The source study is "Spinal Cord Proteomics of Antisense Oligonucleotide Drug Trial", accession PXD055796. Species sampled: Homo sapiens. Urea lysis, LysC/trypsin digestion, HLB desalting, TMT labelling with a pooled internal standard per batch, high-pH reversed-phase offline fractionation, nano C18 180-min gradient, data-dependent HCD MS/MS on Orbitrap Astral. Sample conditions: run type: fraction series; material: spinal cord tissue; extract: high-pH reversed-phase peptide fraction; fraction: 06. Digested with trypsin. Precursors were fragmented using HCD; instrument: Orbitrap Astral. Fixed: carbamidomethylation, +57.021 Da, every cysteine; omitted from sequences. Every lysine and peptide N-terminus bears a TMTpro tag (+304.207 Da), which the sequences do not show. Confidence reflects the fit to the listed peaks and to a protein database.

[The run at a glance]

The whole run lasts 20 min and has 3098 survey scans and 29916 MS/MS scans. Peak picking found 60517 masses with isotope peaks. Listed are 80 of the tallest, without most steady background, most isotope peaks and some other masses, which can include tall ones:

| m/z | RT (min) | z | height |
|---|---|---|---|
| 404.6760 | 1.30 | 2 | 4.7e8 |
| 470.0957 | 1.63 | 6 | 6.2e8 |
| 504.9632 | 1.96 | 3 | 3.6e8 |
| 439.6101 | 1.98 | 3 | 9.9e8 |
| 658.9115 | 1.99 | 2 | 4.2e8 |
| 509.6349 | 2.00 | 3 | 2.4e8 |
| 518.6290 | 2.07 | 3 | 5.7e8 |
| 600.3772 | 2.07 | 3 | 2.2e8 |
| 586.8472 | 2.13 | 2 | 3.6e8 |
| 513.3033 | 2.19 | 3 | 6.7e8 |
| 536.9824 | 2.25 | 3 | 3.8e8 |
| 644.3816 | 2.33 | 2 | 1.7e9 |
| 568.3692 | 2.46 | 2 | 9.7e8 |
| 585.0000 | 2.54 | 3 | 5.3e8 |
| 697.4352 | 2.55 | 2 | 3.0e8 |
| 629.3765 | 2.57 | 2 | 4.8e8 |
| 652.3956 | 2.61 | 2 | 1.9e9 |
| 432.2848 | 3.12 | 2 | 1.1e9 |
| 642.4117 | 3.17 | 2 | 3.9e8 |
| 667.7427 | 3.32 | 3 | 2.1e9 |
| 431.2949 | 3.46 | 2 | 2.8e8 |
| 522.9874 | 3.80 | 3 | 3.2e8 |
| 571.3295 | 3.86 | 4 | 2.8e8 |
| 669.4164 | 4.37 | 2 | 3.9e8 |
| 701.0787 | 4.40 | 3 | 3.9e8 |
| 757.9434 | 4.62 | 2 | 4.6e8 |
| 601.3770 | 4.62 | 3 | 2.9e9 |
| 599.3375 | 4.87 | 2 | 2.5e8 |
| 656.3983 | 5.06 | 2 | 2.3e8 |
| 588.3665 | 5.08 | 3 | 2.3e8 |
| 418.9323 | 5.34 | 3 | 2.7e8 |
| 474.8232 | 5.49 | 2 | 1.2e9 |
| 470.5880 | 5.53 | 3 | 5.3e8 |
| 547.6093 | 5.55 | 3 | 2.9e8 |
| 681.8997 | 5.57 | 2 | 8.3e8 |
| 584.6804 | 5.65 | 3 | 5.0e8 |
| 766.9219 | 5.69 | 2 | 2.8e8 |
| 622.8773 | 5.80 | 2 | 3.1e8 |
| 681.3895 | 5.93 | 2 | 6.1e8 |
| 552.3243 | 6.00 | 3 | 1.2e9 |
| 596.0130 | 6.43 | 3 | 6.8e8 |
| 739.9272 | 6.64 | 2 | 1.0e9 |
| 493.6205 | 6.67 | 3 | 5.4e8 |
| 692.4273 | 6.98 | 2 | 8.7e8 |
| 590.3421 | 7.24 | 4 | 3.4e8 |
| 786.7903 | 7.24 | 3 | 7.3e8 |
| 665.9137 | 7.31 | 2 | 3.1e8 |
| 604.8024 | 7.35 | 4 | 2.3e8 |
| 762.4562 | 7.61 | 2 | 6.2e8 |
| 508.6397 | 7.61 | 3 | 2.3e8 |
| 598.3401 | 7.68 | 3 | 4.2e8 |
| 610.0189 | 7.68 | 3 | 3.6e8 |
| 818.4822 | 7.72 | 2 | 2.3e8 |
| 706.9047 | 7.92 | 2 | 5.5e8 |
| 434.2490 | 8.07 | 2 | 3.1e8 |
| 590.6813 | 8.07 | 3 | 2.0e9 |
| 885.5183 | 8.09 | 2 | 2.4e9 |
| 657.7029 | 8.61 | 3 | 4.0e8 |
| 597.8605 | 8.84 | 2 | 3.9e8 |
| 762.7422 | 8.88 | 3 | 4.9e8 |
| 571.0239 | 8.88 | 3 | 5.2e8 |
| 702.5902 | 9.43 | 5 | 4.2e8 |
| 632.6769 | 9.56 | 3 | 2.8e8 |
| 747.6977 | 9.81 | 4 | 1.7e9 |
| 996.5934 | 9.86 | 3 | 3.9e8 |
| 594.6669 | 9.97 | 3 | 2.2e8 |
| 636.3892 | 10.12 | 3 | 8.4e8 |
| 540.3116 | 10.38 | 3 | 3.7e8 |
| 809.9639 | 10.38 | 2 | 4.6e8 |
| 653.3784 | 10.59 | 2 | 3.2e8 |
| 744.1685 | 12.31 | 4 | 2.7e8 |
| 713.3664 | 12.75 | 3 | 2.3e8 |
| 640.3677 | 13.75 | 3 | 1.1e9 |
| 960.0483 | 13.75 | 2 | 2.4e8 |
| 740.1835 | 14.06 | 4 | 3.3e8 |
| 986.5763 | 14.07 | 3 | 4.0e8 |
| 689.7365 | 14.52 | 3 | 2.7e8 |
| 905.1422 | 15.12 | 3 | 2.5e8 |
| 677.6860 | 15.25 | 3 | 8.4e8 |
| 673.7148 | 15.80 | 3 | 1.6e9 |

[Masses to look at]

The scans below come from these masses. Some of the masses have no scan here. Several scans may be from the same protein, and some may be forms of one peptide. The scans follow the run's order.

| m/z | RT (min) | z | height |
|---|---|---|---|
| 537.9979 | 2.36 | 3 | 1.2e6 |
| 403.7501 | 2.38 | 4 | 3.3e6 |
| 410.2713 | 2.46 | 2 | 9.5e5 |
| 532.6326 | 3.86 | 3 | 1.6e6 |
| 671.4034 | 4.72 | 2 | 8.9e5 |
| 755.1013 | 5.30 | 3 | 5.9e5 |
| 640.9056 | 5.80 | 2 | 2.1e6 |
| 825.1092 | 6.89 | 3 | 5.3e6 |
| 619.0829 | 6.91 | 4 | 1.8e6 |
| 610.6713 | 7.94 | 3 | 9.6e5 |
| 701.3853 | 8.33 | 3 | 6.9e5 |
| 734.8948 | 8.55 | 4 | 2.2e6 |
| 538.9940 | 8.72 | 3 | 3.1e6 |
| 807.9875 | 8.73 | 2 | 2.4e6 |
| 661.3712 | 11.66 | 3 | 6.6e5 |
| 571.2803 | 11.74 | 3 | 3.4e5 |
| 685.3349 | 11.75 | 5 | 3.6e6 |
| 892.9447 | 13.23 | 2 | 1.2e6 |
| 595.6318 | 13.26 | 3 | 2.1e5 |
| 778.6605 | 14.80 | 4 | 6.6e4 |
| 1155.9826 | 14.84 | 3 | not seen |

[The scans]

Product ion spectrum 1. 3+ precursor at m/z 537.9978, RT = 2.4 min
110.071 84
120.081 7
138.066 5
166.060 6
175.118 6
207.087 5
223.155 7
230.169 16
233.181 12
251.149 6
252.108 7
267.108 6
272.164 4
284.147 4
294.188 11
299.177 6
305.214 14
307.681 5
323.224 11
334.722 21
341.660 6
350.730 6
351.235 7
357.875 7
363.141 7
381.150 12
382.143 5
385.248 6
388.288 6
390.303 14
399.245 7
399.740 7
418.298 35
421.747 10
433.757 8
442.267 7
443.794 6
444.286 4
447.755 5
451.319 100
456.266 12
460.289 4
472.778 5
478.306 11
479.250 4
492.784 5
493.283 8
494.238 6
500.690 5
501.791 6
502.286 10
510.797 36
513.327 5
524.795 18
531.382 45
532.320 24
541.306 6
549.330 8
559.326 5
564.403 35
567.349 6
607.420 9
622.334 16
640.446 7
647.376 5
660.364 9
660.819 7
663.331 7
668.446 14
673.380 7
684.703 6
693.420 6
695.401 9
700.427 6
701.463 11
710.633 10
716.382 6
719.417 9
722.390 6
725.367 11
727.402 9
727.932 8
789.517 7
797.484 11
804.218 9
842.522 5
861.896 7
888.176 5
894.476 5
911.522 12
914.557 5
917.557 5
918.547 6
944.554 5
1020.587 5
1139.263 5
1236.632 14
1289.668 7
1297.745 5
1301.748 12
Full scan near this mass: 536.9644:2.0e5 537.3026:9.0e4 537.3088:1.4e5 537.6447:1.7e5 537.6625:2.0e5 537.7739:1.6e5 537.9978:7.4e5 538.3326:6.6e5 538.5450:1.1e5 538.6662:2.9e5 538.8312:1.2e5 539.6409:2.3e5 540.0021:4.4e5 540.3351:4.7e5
Labelled peaks:
y1+ +K 451.319
y2+ +L 564.403
y3+ +H 701.463
y3++ 351.235
y5+ +EN 944.554
y5++ 472.778
y6++ +H 541.306
b1+ +L 418.298
b2+ +L 531.382
b3+ +H 668.446
b3++ 334.722
b4+ +E 797.484
b4++ 399.245
b5+ +N 911.522
b5++ 456.266
b6++ +H 524.795
y4-NH3++ 399.740
b5-NH3++ 447.755
a1+ 390.303
a3+ 640.446
prec-NH3+++ 532.320
int(LH-CO) 223.155
int(LH) 251.149
int(NH) 252.108
int(HE) 267.108
int(HEN-H2O) 363.141
int(HEN) 381.150
int(LHEN) 494.238
imm H 110.071
tag ion 305.214
Top hit: LLHENHLK
Reliability: 0.99

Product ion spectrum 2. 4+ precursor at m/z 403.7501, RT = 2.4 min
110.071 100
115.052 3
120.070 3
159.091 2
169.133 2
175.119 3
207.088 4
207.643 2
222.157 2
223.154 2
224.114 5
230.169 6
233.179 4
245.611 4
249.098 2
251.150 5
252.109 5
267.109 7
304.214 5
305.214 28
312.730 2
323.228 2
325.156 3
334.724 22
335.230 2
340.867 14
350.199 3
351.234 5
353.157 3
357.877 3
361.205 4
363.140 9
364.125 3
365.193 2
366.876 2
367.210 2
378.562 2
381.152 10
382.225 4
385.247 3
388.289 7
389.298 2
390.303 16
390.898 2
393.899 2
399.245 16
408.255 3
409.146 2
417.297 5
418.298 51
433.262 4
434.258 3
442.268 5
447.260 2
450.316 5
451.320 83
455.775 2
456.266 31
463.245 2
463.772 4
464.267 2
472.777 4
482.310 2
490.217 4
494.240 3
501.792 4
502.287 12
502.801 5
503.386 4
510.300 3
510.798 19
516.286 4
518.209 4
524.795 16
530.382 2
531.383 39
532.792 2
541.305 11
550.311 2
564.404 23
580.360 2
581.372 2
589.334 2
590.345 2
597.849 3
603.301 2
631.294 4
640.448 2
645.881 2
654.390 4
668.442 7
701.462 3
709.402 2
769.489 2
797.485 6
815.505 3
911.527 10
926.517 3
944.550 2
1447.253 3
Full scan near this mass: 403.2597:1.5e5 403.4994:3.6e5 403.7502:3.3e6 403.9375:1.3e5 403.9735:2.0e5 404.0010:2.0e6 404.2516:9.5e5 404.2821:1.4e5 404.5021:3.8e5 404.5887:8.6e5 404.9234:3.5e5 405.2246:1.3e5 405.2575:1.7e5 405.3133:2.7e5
The same neutral mass as scan 1, in a different charge state and at about the same time. Shared peaks include that scan's b6++, y1+, y2+, y3+, y3++, y5+, y5++ and y6++.
Labelled peaks:
y1+ +K 451.320
y2+ +L 564.404
y3+ +H 701.462
y3++ 351.234
y4+ +N 815.505
y4++ 408.255
y5+ +E 944.550
y5++ 472.777
y6++ +H 541.305
y6+++ 361.205
y7++ +L 597.849
b1+ +L 418.298
b2+ +L 531.383
b3+ +H 668.442
b3++ 334.724
b4+ +E 797.485
b4++ 399.245
b5+ +N 911.527
b5++ 456.266
b6++ +H 524.795
b6+++ 350.199
y5-H2O++ 463.772
y5-NH3++ 464.267
y6-NH3++ 532.792
y7-NH3++ 589.334
b5-H2O++ 447.260
b6-NH3++ 516.286
a1+ 390.303
a2+ 503.386
a3+ 640.448
a4+ 769.489
int(LH-CO) 223.154
int(NH-CO) 224.114
int(HE-H2O) 249.098
int(LH) 251.150
int(NH) 252.109
int(HE) 267.109
int(HEN-H2O) 363.140
int(NHL) 365.193
int(HEN) 381.152
int(HENH) 518.209
imm H 110.071
tag ion 305.214
Top hit: LLHENHLK
Reliability: 0.99

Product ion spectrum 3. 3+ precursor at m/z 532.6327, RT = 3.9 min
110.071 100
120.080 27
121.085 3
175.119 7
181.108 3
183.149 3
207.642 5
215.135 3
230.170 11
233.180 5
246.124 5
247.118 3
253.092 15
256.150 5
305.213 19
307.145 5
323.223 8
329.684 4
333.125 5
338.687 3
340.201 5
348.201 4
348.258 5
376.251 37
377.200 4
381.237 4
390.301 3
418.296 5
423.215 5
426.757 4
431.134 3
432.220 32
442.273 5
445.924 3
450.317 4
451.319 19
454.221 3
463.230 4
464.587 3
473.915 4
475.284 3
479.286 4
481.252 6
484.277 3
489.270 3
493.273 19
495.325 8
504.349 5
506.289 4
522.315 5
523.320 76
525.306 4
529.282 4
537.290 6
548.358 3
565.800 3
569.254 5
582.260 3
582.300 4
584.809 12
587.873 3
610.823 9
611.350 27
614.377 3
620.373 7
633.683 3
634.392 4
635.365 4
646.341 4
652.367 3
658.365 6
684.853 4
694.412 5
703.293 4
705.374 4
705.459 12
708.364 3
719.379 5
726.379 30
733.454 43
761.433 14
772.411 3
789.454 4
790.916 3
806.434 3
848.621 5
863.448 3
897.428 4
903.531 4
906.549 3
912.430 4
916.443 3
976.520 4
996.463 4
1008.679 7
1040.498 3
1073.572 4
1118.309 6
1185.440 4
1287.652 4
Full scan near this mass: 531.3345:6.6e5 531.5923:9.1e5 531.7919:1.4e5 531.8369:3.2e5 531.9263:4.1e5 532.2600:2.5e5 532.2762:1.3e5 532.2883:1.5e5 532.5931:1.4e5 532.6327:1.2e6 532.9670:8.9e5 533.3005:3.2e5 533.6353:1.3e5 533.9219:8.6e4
Labelled peaks:
y1+ +K 451.319
y2+ +C 611.350
y3+ +D 726.379
y4++ +H 432.220
y5+ +L 976.520
y6+ +P 1073.572
y6++ 537.290
y7++ +F 610.823
b1+ +A 376.251
b2+ +F 523.320
b3+ +P 620.373
b4+ +L 733.454
b6++ +HD 493.273
y3-H2O+ 708.364
y4-H2O++ 423.215
b5-H2O++ 426.757
a1+ 348.258
a2+ 495.325
a4+ 705.459
int(HD) 253.092
int(PLH) 348.201
int(PLHD) 463.230
imm H 110.071
imm F 120.080
tag ion 305.213
imm F M+1 121.085
Top hit: AFPLHDCK
Reliability: 0.99

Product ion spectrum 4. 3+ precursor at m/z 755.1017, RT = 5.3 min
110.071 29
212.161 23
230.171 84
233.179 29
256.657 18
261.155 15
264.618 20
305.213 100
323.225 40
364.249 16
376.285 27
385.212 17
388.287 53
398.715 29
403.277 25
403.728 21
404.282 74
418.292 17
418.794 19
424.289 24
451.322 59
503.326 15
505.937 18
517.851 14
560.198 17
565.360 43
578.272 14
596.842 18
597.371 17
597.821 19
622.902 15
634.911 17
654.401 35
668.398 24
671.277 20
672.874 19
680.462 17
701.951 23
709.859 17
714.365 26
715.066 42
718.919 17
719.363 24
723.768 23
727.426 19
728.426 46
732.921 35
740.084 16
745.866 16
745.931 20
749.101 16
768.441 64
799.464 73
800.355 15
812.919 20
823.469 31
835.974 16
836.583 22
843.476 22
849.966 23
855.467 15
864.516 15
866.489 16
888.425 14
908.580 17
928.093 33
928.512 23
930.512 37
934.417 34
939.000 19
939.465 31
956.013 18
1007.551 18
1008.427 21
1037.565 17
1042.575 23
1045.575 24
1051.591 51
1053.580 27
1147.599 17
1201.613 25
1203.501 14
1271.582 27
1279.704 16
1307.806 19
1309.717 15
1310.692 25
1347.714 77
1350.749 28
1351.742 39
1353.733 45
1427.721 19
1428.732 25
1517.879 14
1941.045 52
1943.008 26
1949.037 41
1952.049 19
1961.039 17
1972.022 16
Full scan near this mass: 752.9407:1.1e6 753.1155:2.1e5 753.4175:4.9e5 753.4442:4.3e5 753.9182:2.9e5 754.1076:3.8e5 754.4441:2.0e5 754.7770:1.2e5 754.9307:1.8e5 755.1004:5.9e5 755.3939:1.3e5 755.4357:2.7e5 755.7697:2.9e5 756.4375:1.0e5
Labelled peaks:
y1+ +K 451.322
y2+ +N 565.360
y3+ +Y 728.426
y4+ +A 799.464
y5+ +E 928.512
y7+ +CL 1201.613
y9+ +PE 1427.721
y9++ 714.365
y10++ +K 930.512
b1+ +V 404.282
b2+ +K 836.583
b2++ 418.794
b6++ 668.398
b7++ +E 732.921
b8++ +A 768.441
b9++ +Y 849.966
b8-H2O+ 1517.879
a1+ 376.285
prec-H2O+++ 749.101
tag ion 305.213
y9+ M+1 1428.732
Top hit: VKPECLEAYNK
Reliability: 0.99

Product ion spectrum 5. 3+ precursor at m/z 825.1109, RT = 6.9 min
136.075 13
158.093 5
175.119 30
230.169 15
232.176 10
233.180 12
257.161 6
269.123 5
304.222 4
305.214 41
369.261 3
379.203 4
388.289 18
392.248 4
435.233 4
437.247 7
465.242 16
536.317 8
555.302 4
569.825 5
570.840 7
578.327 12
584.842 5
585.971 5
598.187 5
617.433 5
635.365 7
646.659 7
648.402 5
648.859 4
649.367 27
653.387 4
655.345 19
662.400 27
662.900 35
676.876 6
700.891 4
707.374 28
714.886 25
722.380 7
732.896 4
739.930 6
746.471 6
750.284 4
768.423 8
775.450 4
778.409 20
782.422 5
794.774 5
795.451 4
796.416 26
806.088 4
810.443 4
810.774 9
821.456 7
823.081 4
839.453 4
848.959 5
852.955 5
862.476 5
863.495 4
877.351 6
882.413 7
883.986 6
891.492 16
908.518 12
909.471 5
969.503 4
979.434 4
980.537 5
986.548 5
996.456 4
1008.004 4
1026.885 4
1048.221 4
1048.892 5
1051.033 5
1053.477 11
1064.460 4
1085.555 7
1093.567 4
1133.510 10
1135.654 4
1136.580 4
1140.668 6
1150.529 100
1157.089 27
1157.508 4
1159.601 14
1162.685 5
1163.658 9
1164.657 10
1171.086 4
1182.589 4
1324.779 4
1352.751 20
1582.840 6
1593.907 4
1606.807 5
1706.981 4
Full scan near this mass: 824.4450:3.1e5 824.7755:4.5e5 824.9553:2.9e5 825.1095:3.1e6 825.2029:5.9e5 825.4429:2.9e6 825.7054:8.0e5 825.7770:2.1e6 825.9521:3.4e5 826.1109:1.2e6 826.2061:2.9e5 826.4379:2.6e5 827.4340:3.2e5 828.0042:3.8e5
Labelled peaks:
y1+ +R 175.119
y4+ +YVV 536.317
y6+ +GE 722.380
y7+ +C 882.413
y8+ +N 996.456
y9+ +G 1053.477
y10+ +P 1150.529
y11+ +K 1582.840
y13++ +AL 883.986
b1+ +C 465.242
b2+ +L 578.327
b3+ +E 707.374
b4+ +A 778.409
b5+ +L 891.492
b6++ +K 662.400
b12++ 969.503
b13++ +Y 1051.033
y1-NH3+ 158.093
y2-NH3+ 257.161
y8-NH3+ 979.434
y10-NH3+ 1133.510
y12-H2O++ 839.453
b6-H2O++ 653.387
a1+ 437.247
a5+ 863.495
int(PGN) 269.123
int(ALK) 617.433
int(EALK) 746.471
imm Y 136.075
tag ion 305.214
b6++ M+1 662.900
Top hit: CLEALKPGNCGEYVVR
Reliability: 0.99

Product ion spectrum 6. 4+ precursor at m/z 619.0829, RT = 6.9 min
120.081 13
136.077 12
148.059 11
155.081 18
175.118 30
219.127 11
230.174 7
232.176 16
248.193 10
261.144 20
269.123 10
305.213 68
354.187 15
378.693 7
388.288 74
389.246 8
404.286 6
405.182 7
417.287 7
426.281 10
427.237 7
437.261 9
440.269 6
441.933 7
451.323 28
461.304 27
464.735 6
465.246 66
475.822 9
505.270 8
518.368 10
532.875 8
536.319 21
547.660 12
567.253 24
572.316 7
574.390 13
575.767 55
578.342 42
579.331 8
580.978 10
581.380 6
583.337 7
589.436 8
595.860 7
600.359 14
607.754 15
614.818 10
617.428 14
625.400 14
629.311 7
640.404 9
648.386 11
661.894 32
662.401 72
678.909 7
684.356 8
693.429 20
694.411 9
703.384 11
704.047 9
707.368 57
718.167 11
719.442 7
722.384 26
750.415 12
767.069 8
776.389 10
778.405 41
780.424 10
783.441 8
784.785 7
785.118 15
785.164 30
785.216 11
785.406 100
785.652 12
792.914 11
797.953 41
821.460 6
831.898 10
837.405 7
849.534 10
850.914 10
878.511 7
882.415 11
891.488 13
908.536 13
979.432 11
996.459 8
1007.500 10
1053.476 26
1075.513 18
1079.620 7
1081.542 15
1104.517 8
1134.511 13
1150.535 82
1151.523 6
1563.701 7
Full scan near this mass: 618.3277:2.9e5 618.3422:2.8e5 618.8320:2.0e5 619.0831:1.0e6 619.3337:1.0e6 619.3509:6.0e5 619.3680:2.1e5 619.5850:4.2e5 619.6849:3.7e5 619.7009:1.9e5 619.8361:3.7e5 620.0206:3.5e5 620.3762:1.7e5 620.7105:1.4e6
Same neutral mass as scan 5, in a different charge state and at about the same time. The peaks in common include that scan's b6++, y1+, y4+, y6+, y7+, y8+, y9+ and y10+.
Labelled peaks:
y1+ +R 175.118
y4+ +YVV 536.319
y6+ +GE 722.384
y7+ +C 882.415
y8+ +N 996.459
y9+ +G 1053.476
y10+ +P 1150.535
y10++ 575.767
b1+ +C 465.246
b3+ +LE 707.368
b4+ +A 778.405
b5+ +L 891.488
b6++ +K 662.401
y8-NH3+ 979.432
y10-NH3++ 567.253
a4+ 750.415
prec-NH3++++ 614.818
int(PGN) 269.123
int(ALK) 617.428
imm Y 136.077
tag ion 305.213
Top hit: CLEALKPGNCGEYVVR
Reliability: 0.99

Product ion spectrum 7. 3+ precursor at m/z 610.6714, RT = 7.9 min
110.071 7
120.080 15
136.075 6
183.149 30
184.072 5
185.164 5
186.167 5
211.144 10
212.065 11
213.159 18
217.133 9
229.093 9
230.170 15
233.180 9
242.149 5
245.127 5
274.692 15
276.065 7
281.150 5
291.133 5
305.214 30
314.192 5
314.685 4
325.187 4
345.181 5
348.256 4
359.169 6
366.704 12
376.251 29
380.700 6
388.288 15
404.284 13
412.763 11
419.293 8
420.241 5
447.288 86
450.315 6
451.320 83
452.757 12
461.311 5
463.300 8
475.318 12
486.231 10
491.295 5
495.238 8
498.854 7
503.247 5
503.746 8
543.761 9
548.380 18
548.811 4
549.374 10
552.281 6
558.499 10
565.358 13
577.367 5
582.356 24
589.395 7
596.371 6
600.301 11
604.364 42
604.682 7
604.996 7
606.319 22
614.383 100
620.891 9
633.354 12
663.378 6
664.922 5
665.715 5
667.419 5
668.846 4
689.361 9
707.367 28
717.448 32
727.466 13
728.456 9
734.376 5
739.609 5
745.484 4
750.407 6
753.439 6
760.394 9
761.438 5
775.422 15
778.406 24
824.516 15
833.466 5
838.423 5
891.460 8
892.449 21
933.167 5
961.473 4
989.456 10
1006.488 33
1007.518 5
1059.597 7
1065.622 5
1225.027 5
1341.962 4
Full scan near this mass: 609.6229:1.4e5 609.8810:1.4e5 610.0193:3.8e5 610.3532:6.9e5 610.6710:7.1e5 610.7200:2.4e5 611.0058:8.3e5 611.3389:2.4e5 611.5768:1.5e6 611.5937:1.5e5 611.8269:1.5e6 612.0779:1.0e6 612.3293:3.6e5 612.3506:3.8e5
Labelled peaks:
y1+ +K 451.320
y2+ +Y 614.383
y3+ +L 727.466
y4+ +P 824.516
y4++ 412.763
b1+ +W 491.295
b2+ +D 606.319
b3+ +T 707.367
b4+ +A 778.406
b5+ +N 892.449
b6+ +N 1006.488
y2-H2O+ 596.371
b3-H2O+ 689.361
b4-H2O+ 760.394
b6-NH3+ 989.456
a1+ 463.300
a4+ 750.407
prec-NH3+++ 604.996
int(NPL) 325.187
imm Y 136.075
tag ion 305.214
Top hit: WDTANNPLYK
Reliability: 0.99

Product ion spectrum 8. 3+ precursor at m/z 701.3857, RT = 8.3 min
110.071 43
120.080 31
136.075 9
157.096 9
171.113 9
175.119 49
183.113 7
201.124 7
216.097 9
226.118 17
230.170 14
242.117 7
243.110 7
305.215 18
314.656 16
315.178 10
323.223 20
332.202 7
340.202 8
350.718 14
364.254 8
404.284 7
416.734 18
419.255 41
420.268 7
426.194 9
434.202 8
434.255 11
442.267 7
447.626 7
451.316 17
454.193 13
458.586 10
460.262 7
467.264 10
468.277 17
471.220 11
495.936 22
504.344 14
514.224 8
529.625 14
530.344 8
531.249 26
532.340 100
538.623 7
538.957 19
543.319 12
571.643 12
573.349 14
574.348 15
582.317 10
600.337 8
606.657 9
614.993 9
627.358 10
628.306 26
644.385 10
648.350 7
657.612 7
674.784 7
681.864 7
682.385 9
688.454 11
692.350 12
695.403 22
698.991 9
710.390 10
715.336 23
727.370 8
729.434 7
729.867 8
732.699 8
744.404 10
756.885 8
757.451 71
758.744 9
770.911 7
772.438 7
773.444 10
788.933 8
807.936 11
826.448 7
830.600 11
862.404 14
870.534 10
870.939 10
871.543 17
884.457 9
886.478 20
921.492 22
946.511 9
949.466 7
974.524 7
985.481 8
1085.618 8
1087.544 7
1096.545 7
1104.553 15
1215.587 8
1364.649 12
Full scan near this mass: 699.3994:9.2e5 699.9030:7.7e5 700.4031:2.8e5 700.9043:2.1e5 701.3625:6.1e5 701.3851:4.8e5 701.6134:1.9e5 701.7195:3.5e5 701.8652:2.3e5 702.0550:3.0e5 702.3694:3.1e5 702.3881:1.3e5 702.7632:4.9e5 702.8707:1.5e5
Labelled peaks:
y1+ +R 175.119
y2+ +R(+0.98) 332.202
y3+ +Q 460.262
y4+ +L 573.349
y5+ +A 644.385
y6+ +Q 772.438
y7+ +N 886.478
y9+ +SM 1104.553
b1+ +N 419.255
b2+ +I 532.340
b5+ +PAG 757.451
b6+ +L 870.534
b8+ +QS 1085.618
y2-NH3+ 315.178
y5-NH3+ 627.358
y9-NH3+ 1087.544
y10-NH3+ 1215.587
a2+ 504.344
int(PAG) 226.118
tag ion 305.215
Top hit: NIPAGLQSMNQALQR(+0.98)R
Reliability: 0.99

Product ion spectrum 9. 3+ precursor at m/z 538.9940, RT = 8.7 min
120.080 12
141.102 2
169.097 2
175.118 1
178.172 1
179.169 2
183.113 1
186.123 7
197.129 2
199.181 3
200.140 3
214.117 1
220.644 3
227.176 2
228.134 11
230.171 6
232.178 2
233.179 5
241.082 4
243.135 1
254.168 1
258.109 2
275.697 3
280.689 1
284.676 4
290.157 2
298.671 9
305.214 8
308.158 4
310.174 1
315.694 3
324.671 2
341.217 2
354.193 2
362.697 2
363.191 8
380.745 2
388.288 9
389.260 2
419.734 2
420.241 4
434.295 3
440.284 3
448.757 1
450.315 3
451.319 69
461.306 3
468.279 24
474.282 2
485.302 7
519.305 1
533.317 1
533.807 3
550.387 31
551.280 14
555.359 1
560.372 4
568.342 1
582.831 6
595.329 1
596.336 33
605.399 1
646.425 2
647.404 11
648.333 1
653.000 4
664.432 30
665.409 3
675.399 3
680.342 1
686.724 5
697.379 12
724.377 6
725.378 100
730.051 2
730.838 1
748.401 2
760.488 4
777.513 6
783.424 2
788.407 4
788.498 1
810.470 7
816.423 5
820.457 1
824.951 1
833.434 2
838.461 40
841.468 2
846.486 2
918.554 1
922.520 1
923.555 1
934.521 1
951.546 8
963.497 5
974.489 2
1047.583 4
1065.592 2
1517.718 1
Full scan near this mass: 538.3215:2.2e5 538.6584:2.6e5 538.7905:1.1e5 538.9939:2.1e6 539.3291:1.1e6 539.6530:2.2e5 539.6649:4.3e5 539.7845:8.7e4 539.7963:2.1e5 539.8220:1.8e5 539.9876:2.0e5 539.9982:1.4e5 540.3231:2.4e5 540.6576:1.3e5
Labelled peaks:
y1+ +K 451.319
y2+ +V 550.387
y2++ 275.697
y3+ +N 664.432
y4+ +L 777.513
y4++ 389.260
b5+ 838.461
b6+ +L 951.546
b7+ +N 1065.592
y1-NH3+ 434.295
y3-NH3+ 647.404
y4-NH3+ 760.488
y4-NH3++ 380.745
b5-H2O+ 820.457
b7-H2O+ 1047.583
a5+ 810.470
a6+ 923.555
prec-NH3+++ 533.317
imm F 120.080
tag ion 305.214
Top hit: TLDFGLNVK
Reliability: 0.95

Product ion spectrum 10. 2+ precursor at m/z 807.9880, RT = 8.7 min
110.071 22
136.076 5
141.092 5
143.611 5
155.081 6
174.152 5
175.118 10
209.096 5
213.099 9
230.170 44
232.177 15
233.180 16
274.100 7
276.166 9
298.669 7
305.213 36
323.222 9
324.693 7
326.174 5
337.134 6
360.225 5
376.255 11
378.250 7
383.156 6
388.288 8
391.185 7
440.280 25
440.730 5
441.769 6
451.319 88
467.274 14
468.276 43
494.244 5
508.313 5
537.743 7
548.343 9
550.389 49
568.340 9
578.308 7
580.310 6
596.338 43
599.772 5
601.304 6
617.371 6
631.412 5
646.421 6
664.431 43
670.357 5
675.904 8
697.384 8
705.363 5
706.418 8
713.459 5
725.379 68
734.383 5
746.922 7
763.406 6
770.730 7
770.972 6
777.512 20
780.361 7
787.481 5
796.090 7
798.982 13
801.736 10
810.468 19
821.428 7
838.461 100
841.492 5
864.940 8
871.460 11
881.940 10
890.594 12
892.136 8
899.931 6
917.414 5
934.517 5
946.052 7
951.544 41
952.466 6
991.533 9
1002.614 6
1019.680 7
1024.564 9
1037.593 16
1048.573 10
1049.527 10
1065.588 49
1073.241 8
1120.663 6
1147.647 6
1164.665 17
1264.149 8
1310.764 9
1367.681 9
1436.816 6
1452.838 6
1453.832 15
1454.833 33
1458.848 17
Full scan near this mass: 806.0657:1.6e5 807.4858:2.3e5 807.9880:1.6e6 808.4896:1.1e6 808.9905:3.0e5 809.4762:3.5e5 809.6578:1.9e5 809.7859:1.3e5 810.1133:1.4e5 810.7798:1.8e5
The same neutral mass as scan 9, at another charge and at about the same time. The peaks in common include that scan's b5+, b6+, b7+, y1+, y2+, y3+ and y4+.
Labelled peaks:
y1+ +K 451.319
y2+ +V 550.389
y3+ +N 664.431
y4+ +L 777.512
b5+ 838.461
b6+ +L 951.544
b7+ +N 1065.588
b8+ +V 1164.665
y3-H2O+ 646.421
a5+ 810.468
a7+ 1037.593
prec-H2O++ 798.982
tag ion 305.213
Top hit: TLDFGLNVK
Reliability: 0.85

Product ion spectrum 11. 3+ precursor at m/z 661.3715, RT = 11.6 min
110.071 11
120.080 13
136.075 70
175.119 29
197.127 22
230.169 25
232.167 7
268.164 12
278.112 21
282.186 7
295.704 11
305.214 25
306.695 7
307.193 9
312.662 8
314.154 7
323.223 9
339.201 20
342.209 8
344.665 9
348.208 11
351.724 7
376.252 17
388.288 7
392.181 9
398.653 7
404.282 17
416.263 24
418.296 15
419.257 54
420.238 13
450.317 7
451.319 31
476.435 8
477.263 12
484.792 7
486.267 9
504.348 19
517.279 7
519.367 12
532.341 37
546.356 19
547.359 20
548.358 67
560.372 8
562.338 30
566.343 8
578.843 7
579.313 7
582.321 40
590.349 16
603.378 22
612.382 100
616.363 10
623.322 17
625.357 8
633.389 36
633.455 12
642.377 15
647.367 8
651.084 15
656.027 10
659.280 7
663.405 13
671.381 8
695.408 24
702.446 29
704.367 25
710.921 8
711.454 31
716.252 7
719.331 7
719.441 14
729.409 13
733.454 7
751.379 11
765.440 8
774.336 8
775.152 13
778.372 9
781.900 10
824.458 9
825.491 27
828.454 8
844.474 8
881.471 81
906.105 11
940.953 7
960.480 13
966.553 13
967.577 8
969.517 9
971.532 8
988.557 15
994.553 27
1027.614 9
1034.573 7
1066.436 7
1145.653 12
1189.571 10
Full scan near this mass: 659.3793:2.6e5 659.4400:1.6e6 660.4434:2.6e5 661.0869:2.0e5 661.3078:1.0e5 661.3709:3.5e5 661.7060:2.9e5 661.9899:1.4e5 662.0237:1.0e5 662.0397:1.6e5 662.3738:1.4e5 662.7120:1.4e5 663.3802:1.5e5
Labelled peaks:
y1+ +R 175.119
y4+ +AAV 416.263
y6+ +PV 612.382
y6++ 306.695
y7+ +V 711.454
y8+ +N 825.491
y9+ +Y 988.557
b1+ +N 419.257
b2+ +Y 582.321
b3+ +L 695.408
b4+ +E 824.458
b5+ +G 881.471
b6+ +I 994.553
y9-NH3+ 971.532
y9-NH3++ 486.267
a6+ 966.553
int(PVA) 268.164
int(PVAA) 339.201
imm Y 136.075
tag ion 305.214
Top hit: NYLEGIYNVPVAAVR
Reliability: 0.99

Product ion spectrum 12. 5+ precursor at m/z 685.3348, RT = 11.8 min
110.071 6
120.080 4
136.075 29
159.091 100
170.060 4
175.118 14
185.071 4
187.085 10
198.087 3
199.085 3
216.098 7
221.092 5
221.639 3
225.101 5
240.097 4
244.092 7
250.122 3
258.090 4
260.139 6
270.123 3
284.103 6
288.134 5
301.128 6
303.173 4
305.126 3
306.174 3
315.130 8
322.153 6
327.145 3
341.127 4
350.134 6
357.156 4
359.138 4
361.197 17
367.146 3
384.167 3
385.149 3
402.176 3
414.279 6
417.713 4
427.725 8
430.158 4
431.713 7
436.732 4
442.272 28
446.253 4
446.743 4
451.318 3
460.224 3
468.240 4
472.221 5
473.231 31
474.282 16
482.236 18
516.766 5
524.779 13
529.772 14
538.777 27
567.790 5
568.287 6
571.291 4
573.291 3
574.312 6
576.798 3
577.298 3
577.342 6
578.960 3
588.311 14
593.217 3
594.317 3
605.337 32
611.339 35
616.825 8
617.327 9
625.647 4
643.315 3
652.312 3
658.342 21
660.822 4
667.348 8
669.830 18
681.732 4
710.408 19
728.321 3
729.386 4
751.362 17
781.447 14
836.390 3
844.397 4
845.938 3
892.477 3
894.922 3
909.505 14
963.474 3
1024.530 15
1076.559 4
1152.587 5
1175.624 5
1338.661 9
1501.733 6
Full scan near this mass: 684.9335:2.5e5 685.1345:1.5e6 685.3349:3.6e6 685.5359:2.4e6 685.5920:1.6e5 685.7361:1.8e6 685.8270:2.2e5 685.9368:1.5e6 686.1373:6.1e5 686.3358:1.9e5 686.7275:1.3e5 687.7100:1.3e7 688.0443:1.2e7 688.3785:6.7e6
Labelled peaks:
y1+ +R 175.118
y2+ +W 361.197
y3+ +L 474.282
y4+ +H 611.339
y4++ 306.174
y5+ +V 710.408
y6+ +A 781.447
y7+ +Q 909.505
y8+ +D 1024.530
y9+ +Q 1152.587
y9++ 576.798
y11+ +GE 1338.661
y11++ 669.830
y12+ +Y 1501.733
y12++ 751.362
y13++ +W 844.397
y14++ +T 894.922
b1+ +H 442.272
b1++ 221.639
b2+ +Y 605.337
b2++ 303.173
b4++ +PC 431.713
b5+ +T 963.474
b5++ 482.236
b6+ +L 1076.559
b6++ 538.777
b7+ +V 1175.624
b7++ 588.311
b8++ +G 616.825
b9++ +T 667.348
y4-NH3+ 594.317
y7-NH3+ 892.477
y7-NH3++ 446.743
y9-H2O++ 567.790
y9-NH3++ 568.287
y11-H2O++ 660.822
b5-H2O++ 473.231
b6-H2O++ 529.772
b9-H2O++ 658.342
a1+ 414.279
a2+ 577.342
prec-NH3^5 681.732
int(NT-H2O) 198.087
int(NT) 216.098
int(YG) 221.092
int(QD) 244.092
int(PC) 258.090
int(TW-CO) 260.139
int(TW-H2O) 270.123
int(TW) 288.134
int(WN) 301.128
int(GEQ) 315.130
int(PCT-H2O) 341.127
int(YGE) 350.134
int(PCT) 359.138
int(TWN-H2O) 384.167
int(TWN) 402.176
int(GEQD) 430.158
int(PCTL) 472.221
int(PCTLV) 571.291
imm H 110.071
imm Y 136.075
imm W 159.091
y9++ M+1 577.298
b8++ M+1 617.327
Top hit: HYPCTLVGTWNTWYGEQDQAVHLWR at M+1
Reliability: 0.99

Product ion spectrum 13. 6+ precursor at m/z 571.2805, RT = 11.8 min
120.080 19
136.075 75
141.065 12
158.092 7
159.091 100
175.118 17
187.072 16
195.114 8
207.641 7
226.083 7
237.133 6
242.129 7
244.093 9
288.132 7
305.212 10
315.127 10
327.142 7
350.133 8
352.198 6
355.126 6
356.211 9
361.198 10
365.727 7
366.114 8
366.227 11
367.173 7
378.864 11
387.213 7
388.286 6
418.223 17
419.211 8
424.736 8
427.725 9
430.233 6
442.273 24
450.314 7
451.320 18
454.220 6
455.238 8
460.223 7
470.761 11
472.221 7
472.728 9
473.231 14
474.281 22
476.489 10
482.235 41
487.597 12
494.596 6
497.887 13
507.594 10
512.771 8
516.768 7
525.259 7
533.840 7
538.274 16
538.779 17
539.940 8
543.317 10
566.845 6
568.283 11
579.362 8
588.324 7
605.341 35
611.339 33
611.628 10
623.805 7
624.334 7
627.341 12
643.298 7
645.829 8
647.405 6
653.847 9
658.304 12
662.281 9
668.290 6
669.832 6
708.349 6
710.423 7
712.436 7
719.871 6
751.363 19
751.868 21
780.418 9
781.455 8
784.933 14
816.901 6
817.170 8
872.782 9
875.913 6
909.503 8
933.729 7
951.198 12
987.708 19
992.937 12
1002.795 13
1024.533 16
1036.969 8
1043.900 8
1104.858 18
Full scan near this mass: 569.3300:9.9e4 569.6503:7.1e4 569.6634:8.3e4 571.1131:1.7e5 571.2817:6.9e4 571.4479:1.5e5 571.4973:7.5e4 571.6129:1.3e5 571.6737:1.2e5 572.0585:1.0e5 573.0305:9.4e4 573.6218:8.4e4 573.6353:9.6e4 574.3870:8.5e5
Labelled peaks:
y1+ +R 175.118
y2+ +W 361.198
y3+ +L 474.281
y4+ +H 611.339
y6+ +AV 781.455
y7+ +Q 909.503
y8+ +D 1024.533
y8++ 512.771
y11++ +GEQ 669.832
y12++ +Y 751.363
y22^6 454.220
b1+ +H 442.273
b2+ +Y 605.341
b5++ +PCT 482.235
b6++ +L 538.779
b7++ +V 588.324
y1-NH3+ 158.092
b5-H2O++ 473.231
prec-NH3^6 568.283
int(GEQ) 315.127
int(YGE) 350.133
int(PCTL) 472.221
imm Y 136.075
imm W 159.091
y12++ M+1 751.868
Top hit: HYPCTLVGTWNTWYGEQDQAVHLWR at M+1
Reliability: 0.99

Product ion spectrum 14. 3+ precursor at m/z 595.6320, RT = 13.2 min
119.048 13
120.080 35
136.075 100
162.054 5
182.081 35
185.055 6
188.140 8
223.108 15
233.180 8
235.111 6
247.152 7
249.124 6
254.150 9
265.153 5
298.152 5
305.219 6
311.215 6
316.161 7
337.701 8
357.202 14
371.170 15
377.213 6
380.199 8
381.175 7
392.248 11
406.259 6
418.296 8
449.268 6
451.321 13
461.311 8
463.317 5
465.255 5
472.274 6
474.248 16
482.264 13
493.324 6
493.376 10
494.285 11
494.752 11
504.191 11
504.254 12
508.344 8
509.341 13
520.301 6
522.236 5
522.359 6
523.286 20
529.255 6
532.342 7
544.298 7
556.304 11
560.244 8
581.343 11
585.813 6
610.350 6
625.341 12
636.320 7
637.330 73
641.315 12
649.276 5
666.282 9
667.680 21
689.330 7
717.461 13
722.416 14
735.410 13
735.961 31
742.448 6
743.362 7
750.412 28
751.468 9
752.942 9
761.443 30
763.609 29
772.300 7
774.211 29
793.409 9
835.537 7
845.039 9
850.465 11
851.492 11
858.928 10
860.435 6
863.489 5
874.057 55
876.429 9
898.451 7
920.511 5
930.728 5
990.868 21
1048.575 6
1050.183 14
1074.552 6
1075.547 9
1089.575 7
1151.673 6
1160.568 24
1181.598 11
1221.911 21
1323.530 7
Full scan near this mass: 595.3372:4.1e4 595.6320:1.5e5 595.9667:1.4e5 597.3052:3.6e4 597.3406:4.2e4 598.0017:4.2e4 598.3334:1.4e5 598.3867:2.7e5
Labelled peaks:
y1+ +Y 182.081
b1+ +S 392.248
b2+ +M 523.286
b3+ +N 637.330
b4+ +L 750.412
b5+ +I 863.489
b6+ +G 920.511
b7+ +Q 1048.575
a4+ 722.416
imm F 120.080
imm Y 136.075
Top hit: SMNLIGQGTFSYY
Reliability: 0.99

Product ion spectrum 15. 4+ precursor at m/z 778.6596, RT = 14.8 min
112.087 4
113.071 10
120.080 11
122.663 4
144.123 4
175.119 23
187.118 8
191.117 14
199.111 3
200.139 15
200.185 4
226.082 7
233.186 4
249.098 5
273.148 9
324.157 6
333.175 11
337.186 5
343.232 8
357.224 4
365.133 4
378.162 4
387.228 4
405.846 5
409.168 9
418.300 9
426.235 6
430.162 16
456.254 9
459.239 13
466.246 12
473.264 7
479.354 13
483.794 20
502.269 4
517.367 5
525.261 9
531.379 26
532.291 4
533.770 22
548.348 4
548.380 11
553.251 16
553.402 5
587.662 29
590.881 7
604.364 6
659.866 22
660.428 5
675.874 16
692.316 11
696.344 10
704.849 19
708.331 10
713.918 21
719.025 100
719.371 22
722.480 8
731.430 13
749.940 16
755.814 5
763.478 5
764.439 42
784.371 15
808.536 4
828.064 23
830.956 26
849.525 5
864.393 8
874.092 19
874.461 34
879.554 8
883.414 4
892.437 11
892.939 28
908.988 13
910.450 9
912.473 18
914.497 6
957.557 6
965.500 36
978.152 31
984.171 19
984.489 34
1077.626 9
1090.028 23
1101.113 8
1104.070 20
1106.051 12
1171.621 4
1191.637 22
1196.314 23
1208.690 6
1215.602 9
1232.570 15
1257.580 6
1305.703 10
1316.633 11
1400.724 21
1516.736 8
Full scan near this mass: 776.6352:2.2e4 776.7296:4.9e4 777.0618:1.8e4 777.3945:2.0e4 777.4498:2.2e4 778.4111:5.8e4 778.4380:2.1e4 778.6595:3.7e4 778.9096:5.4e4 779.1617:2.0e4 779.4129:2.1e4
Labelled peaks:
y1+ +R 175.119
y8+ 910.450
y9++ +R 533.770
y12++ +NLD 704.849
y15++ +FID 892.437
b2+ +VI 517.367
b6+ 957.557
b13++ 908.988
b16++ +LDR 1101.113
y9-NH3++ 525.261
y12-NH3++ 696.344
y21-NH3++ 1232.570
imm R-NH3 112.087
imm F 120.080
y15++ M+1 892.939
Top hit: VILPDDVRDFIDNLDRPPGSSYFR at M+1
Reliability: 0.70

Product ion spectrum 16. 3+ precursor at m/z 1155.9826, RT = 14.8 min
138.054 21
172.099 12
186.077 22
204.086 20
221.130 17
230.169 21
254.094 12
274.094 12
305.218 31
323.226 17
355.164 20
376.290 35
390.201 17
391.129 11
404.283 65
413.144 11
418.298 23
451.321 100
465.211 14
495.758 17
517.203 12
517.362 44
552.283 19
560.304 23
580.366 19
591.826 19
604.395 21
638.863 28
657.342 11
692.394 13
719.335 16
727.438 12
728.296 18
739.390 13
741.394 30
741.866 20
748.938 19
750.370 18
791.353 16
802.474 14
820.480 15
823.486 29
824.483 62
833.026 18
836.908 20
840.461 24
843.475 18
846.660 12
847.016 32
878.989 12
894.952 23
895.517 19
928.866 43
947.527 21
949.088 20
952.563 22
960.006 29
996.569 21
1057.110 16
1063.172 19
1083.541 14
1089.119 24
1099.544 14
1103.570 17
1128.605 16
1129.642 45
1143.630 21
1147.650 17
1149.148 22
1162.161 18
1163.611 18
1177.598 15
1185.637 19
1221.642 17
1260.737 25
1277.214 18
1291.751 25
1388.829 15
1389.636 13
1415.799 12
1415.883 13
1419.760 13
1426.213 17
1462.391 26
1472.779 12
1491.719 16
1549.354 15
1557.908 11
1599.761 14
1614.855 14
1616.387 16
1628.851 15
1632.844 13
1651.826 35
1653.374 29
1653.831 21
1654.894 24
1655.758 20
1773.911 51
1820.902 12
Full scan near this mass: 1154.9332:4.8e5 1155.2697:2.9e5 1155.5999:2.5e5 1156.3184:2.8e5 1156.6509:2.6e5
Labelled peaks:
y1+ +K 451.321
y2+ +E 580.366
y3+ +F 727.438
y4+ +P 824.483
y5+ +A 895.517
y6+ +T 996.569
y7+ +F 1143.630
y9+ +EF 1419.760
y12+ +PEQ 1773.911
b1+ +V 404.283
b2+ +L 517.362
b3+ +S 604.395
b6+ +VDE 947.527
b8+ +SI 1147.650
b9+ +I 1260.737
b10++ +K 847.016
b15++ 1162.161
b8-H2O+ 1129.642
b17-H2O++ 1277.214
a1+ 376.290
int(PEQ) 355.164
Top hit: VLSVDESIIKPEQEFFTAPFEK
Reliability: 0.99

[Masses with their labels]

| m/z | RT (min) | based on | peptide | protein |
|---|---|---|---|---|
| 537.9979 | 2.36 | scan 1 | LLHENHLK | ANO6 |
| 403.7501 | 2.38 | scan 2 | LLHENHLK | ANO6 |
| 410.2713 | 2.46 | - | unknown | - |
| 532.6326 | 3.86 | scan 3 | AFPLHDCK | ANO6 |
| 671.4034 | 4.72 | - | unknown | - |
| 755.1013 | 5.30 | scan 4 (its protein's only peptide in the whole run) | VKPECLEAYNK | NIPSNAP2 (rests on one peptide) |
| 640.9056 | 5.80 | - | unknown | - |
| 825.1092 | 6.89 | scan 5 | CLEALKPGNCGEYVVR | COL28A1 |
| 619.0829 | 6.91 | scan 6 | CLEALKPGNCGEYVVR | COL28A1 |
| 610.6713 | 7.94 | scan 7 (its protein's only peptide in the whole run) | WDTANNPLYK | ITGB3 (rests on one peptide) |
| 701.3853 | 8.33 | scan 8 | NIPAGLQSMNQALQR(+0.98)R | RABL6 |
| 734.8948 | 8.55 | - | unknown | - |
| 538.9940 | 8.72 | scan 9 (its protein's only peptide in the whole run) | TLDFGLNVK | LIMK2 (rests on one peptide) |
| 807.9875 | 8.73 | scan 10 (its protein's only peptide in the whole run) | TLDFGLNVK | LIMK2 (rests on one peptide) |
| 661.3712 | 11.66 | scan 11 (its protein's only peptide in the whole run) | NYLEGIYNVPVAAVR | MRPL23 (rests on one peptide) |
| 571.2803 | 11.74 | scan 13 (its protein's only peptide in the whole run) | HYPCTLVGTWNTWYGEQDQAVHLWR at M+1 | NIPSNAP2 (rests on one peptide) |
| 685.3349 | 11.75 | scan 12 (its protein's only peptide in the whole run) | HYPCTLVGTWNTWYGEQDQAVHLWR at M+1 | NIPSNAP2 (rests on one peptide) |
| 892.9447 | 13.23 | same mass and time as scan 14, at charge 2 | SMNLIGQGTFSYY | COL28A1 |
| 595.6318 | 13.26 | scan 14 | SMNLIGQGTFSYY | COL28A1 |
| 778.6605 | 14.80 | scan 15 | VILPDDVRDFIDNLDRPPGSSYFR at M+1 (uncertain) | RABL6, if the peptide is right |
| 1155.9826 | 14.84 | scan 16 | VLSVDESIIKPEQEFFTAPFEK | ANO6 |

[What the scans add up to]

- Scans 1, 2, 3 and 16: 3 peptides of Anoctamin-6 (ANO6, Q4KMQ2). These scans cover residues 167-188, 244-251 and 877-884 of its 910 residues.
- Scans 4, 12 and 13: 2 peptides of Protein NipSnap homolog 2 (NIPSNAP2, O75323). These scans cover residues 81-91 and 105-129 of its 286 residues.
- Scans 5, 6 and 14: 2 peptides of Collagen alpha-1(XXVIII) chain (COL28A1, Q2UY09). These scans cover residues 123-135 and 1072-1087 of its 1125 residues.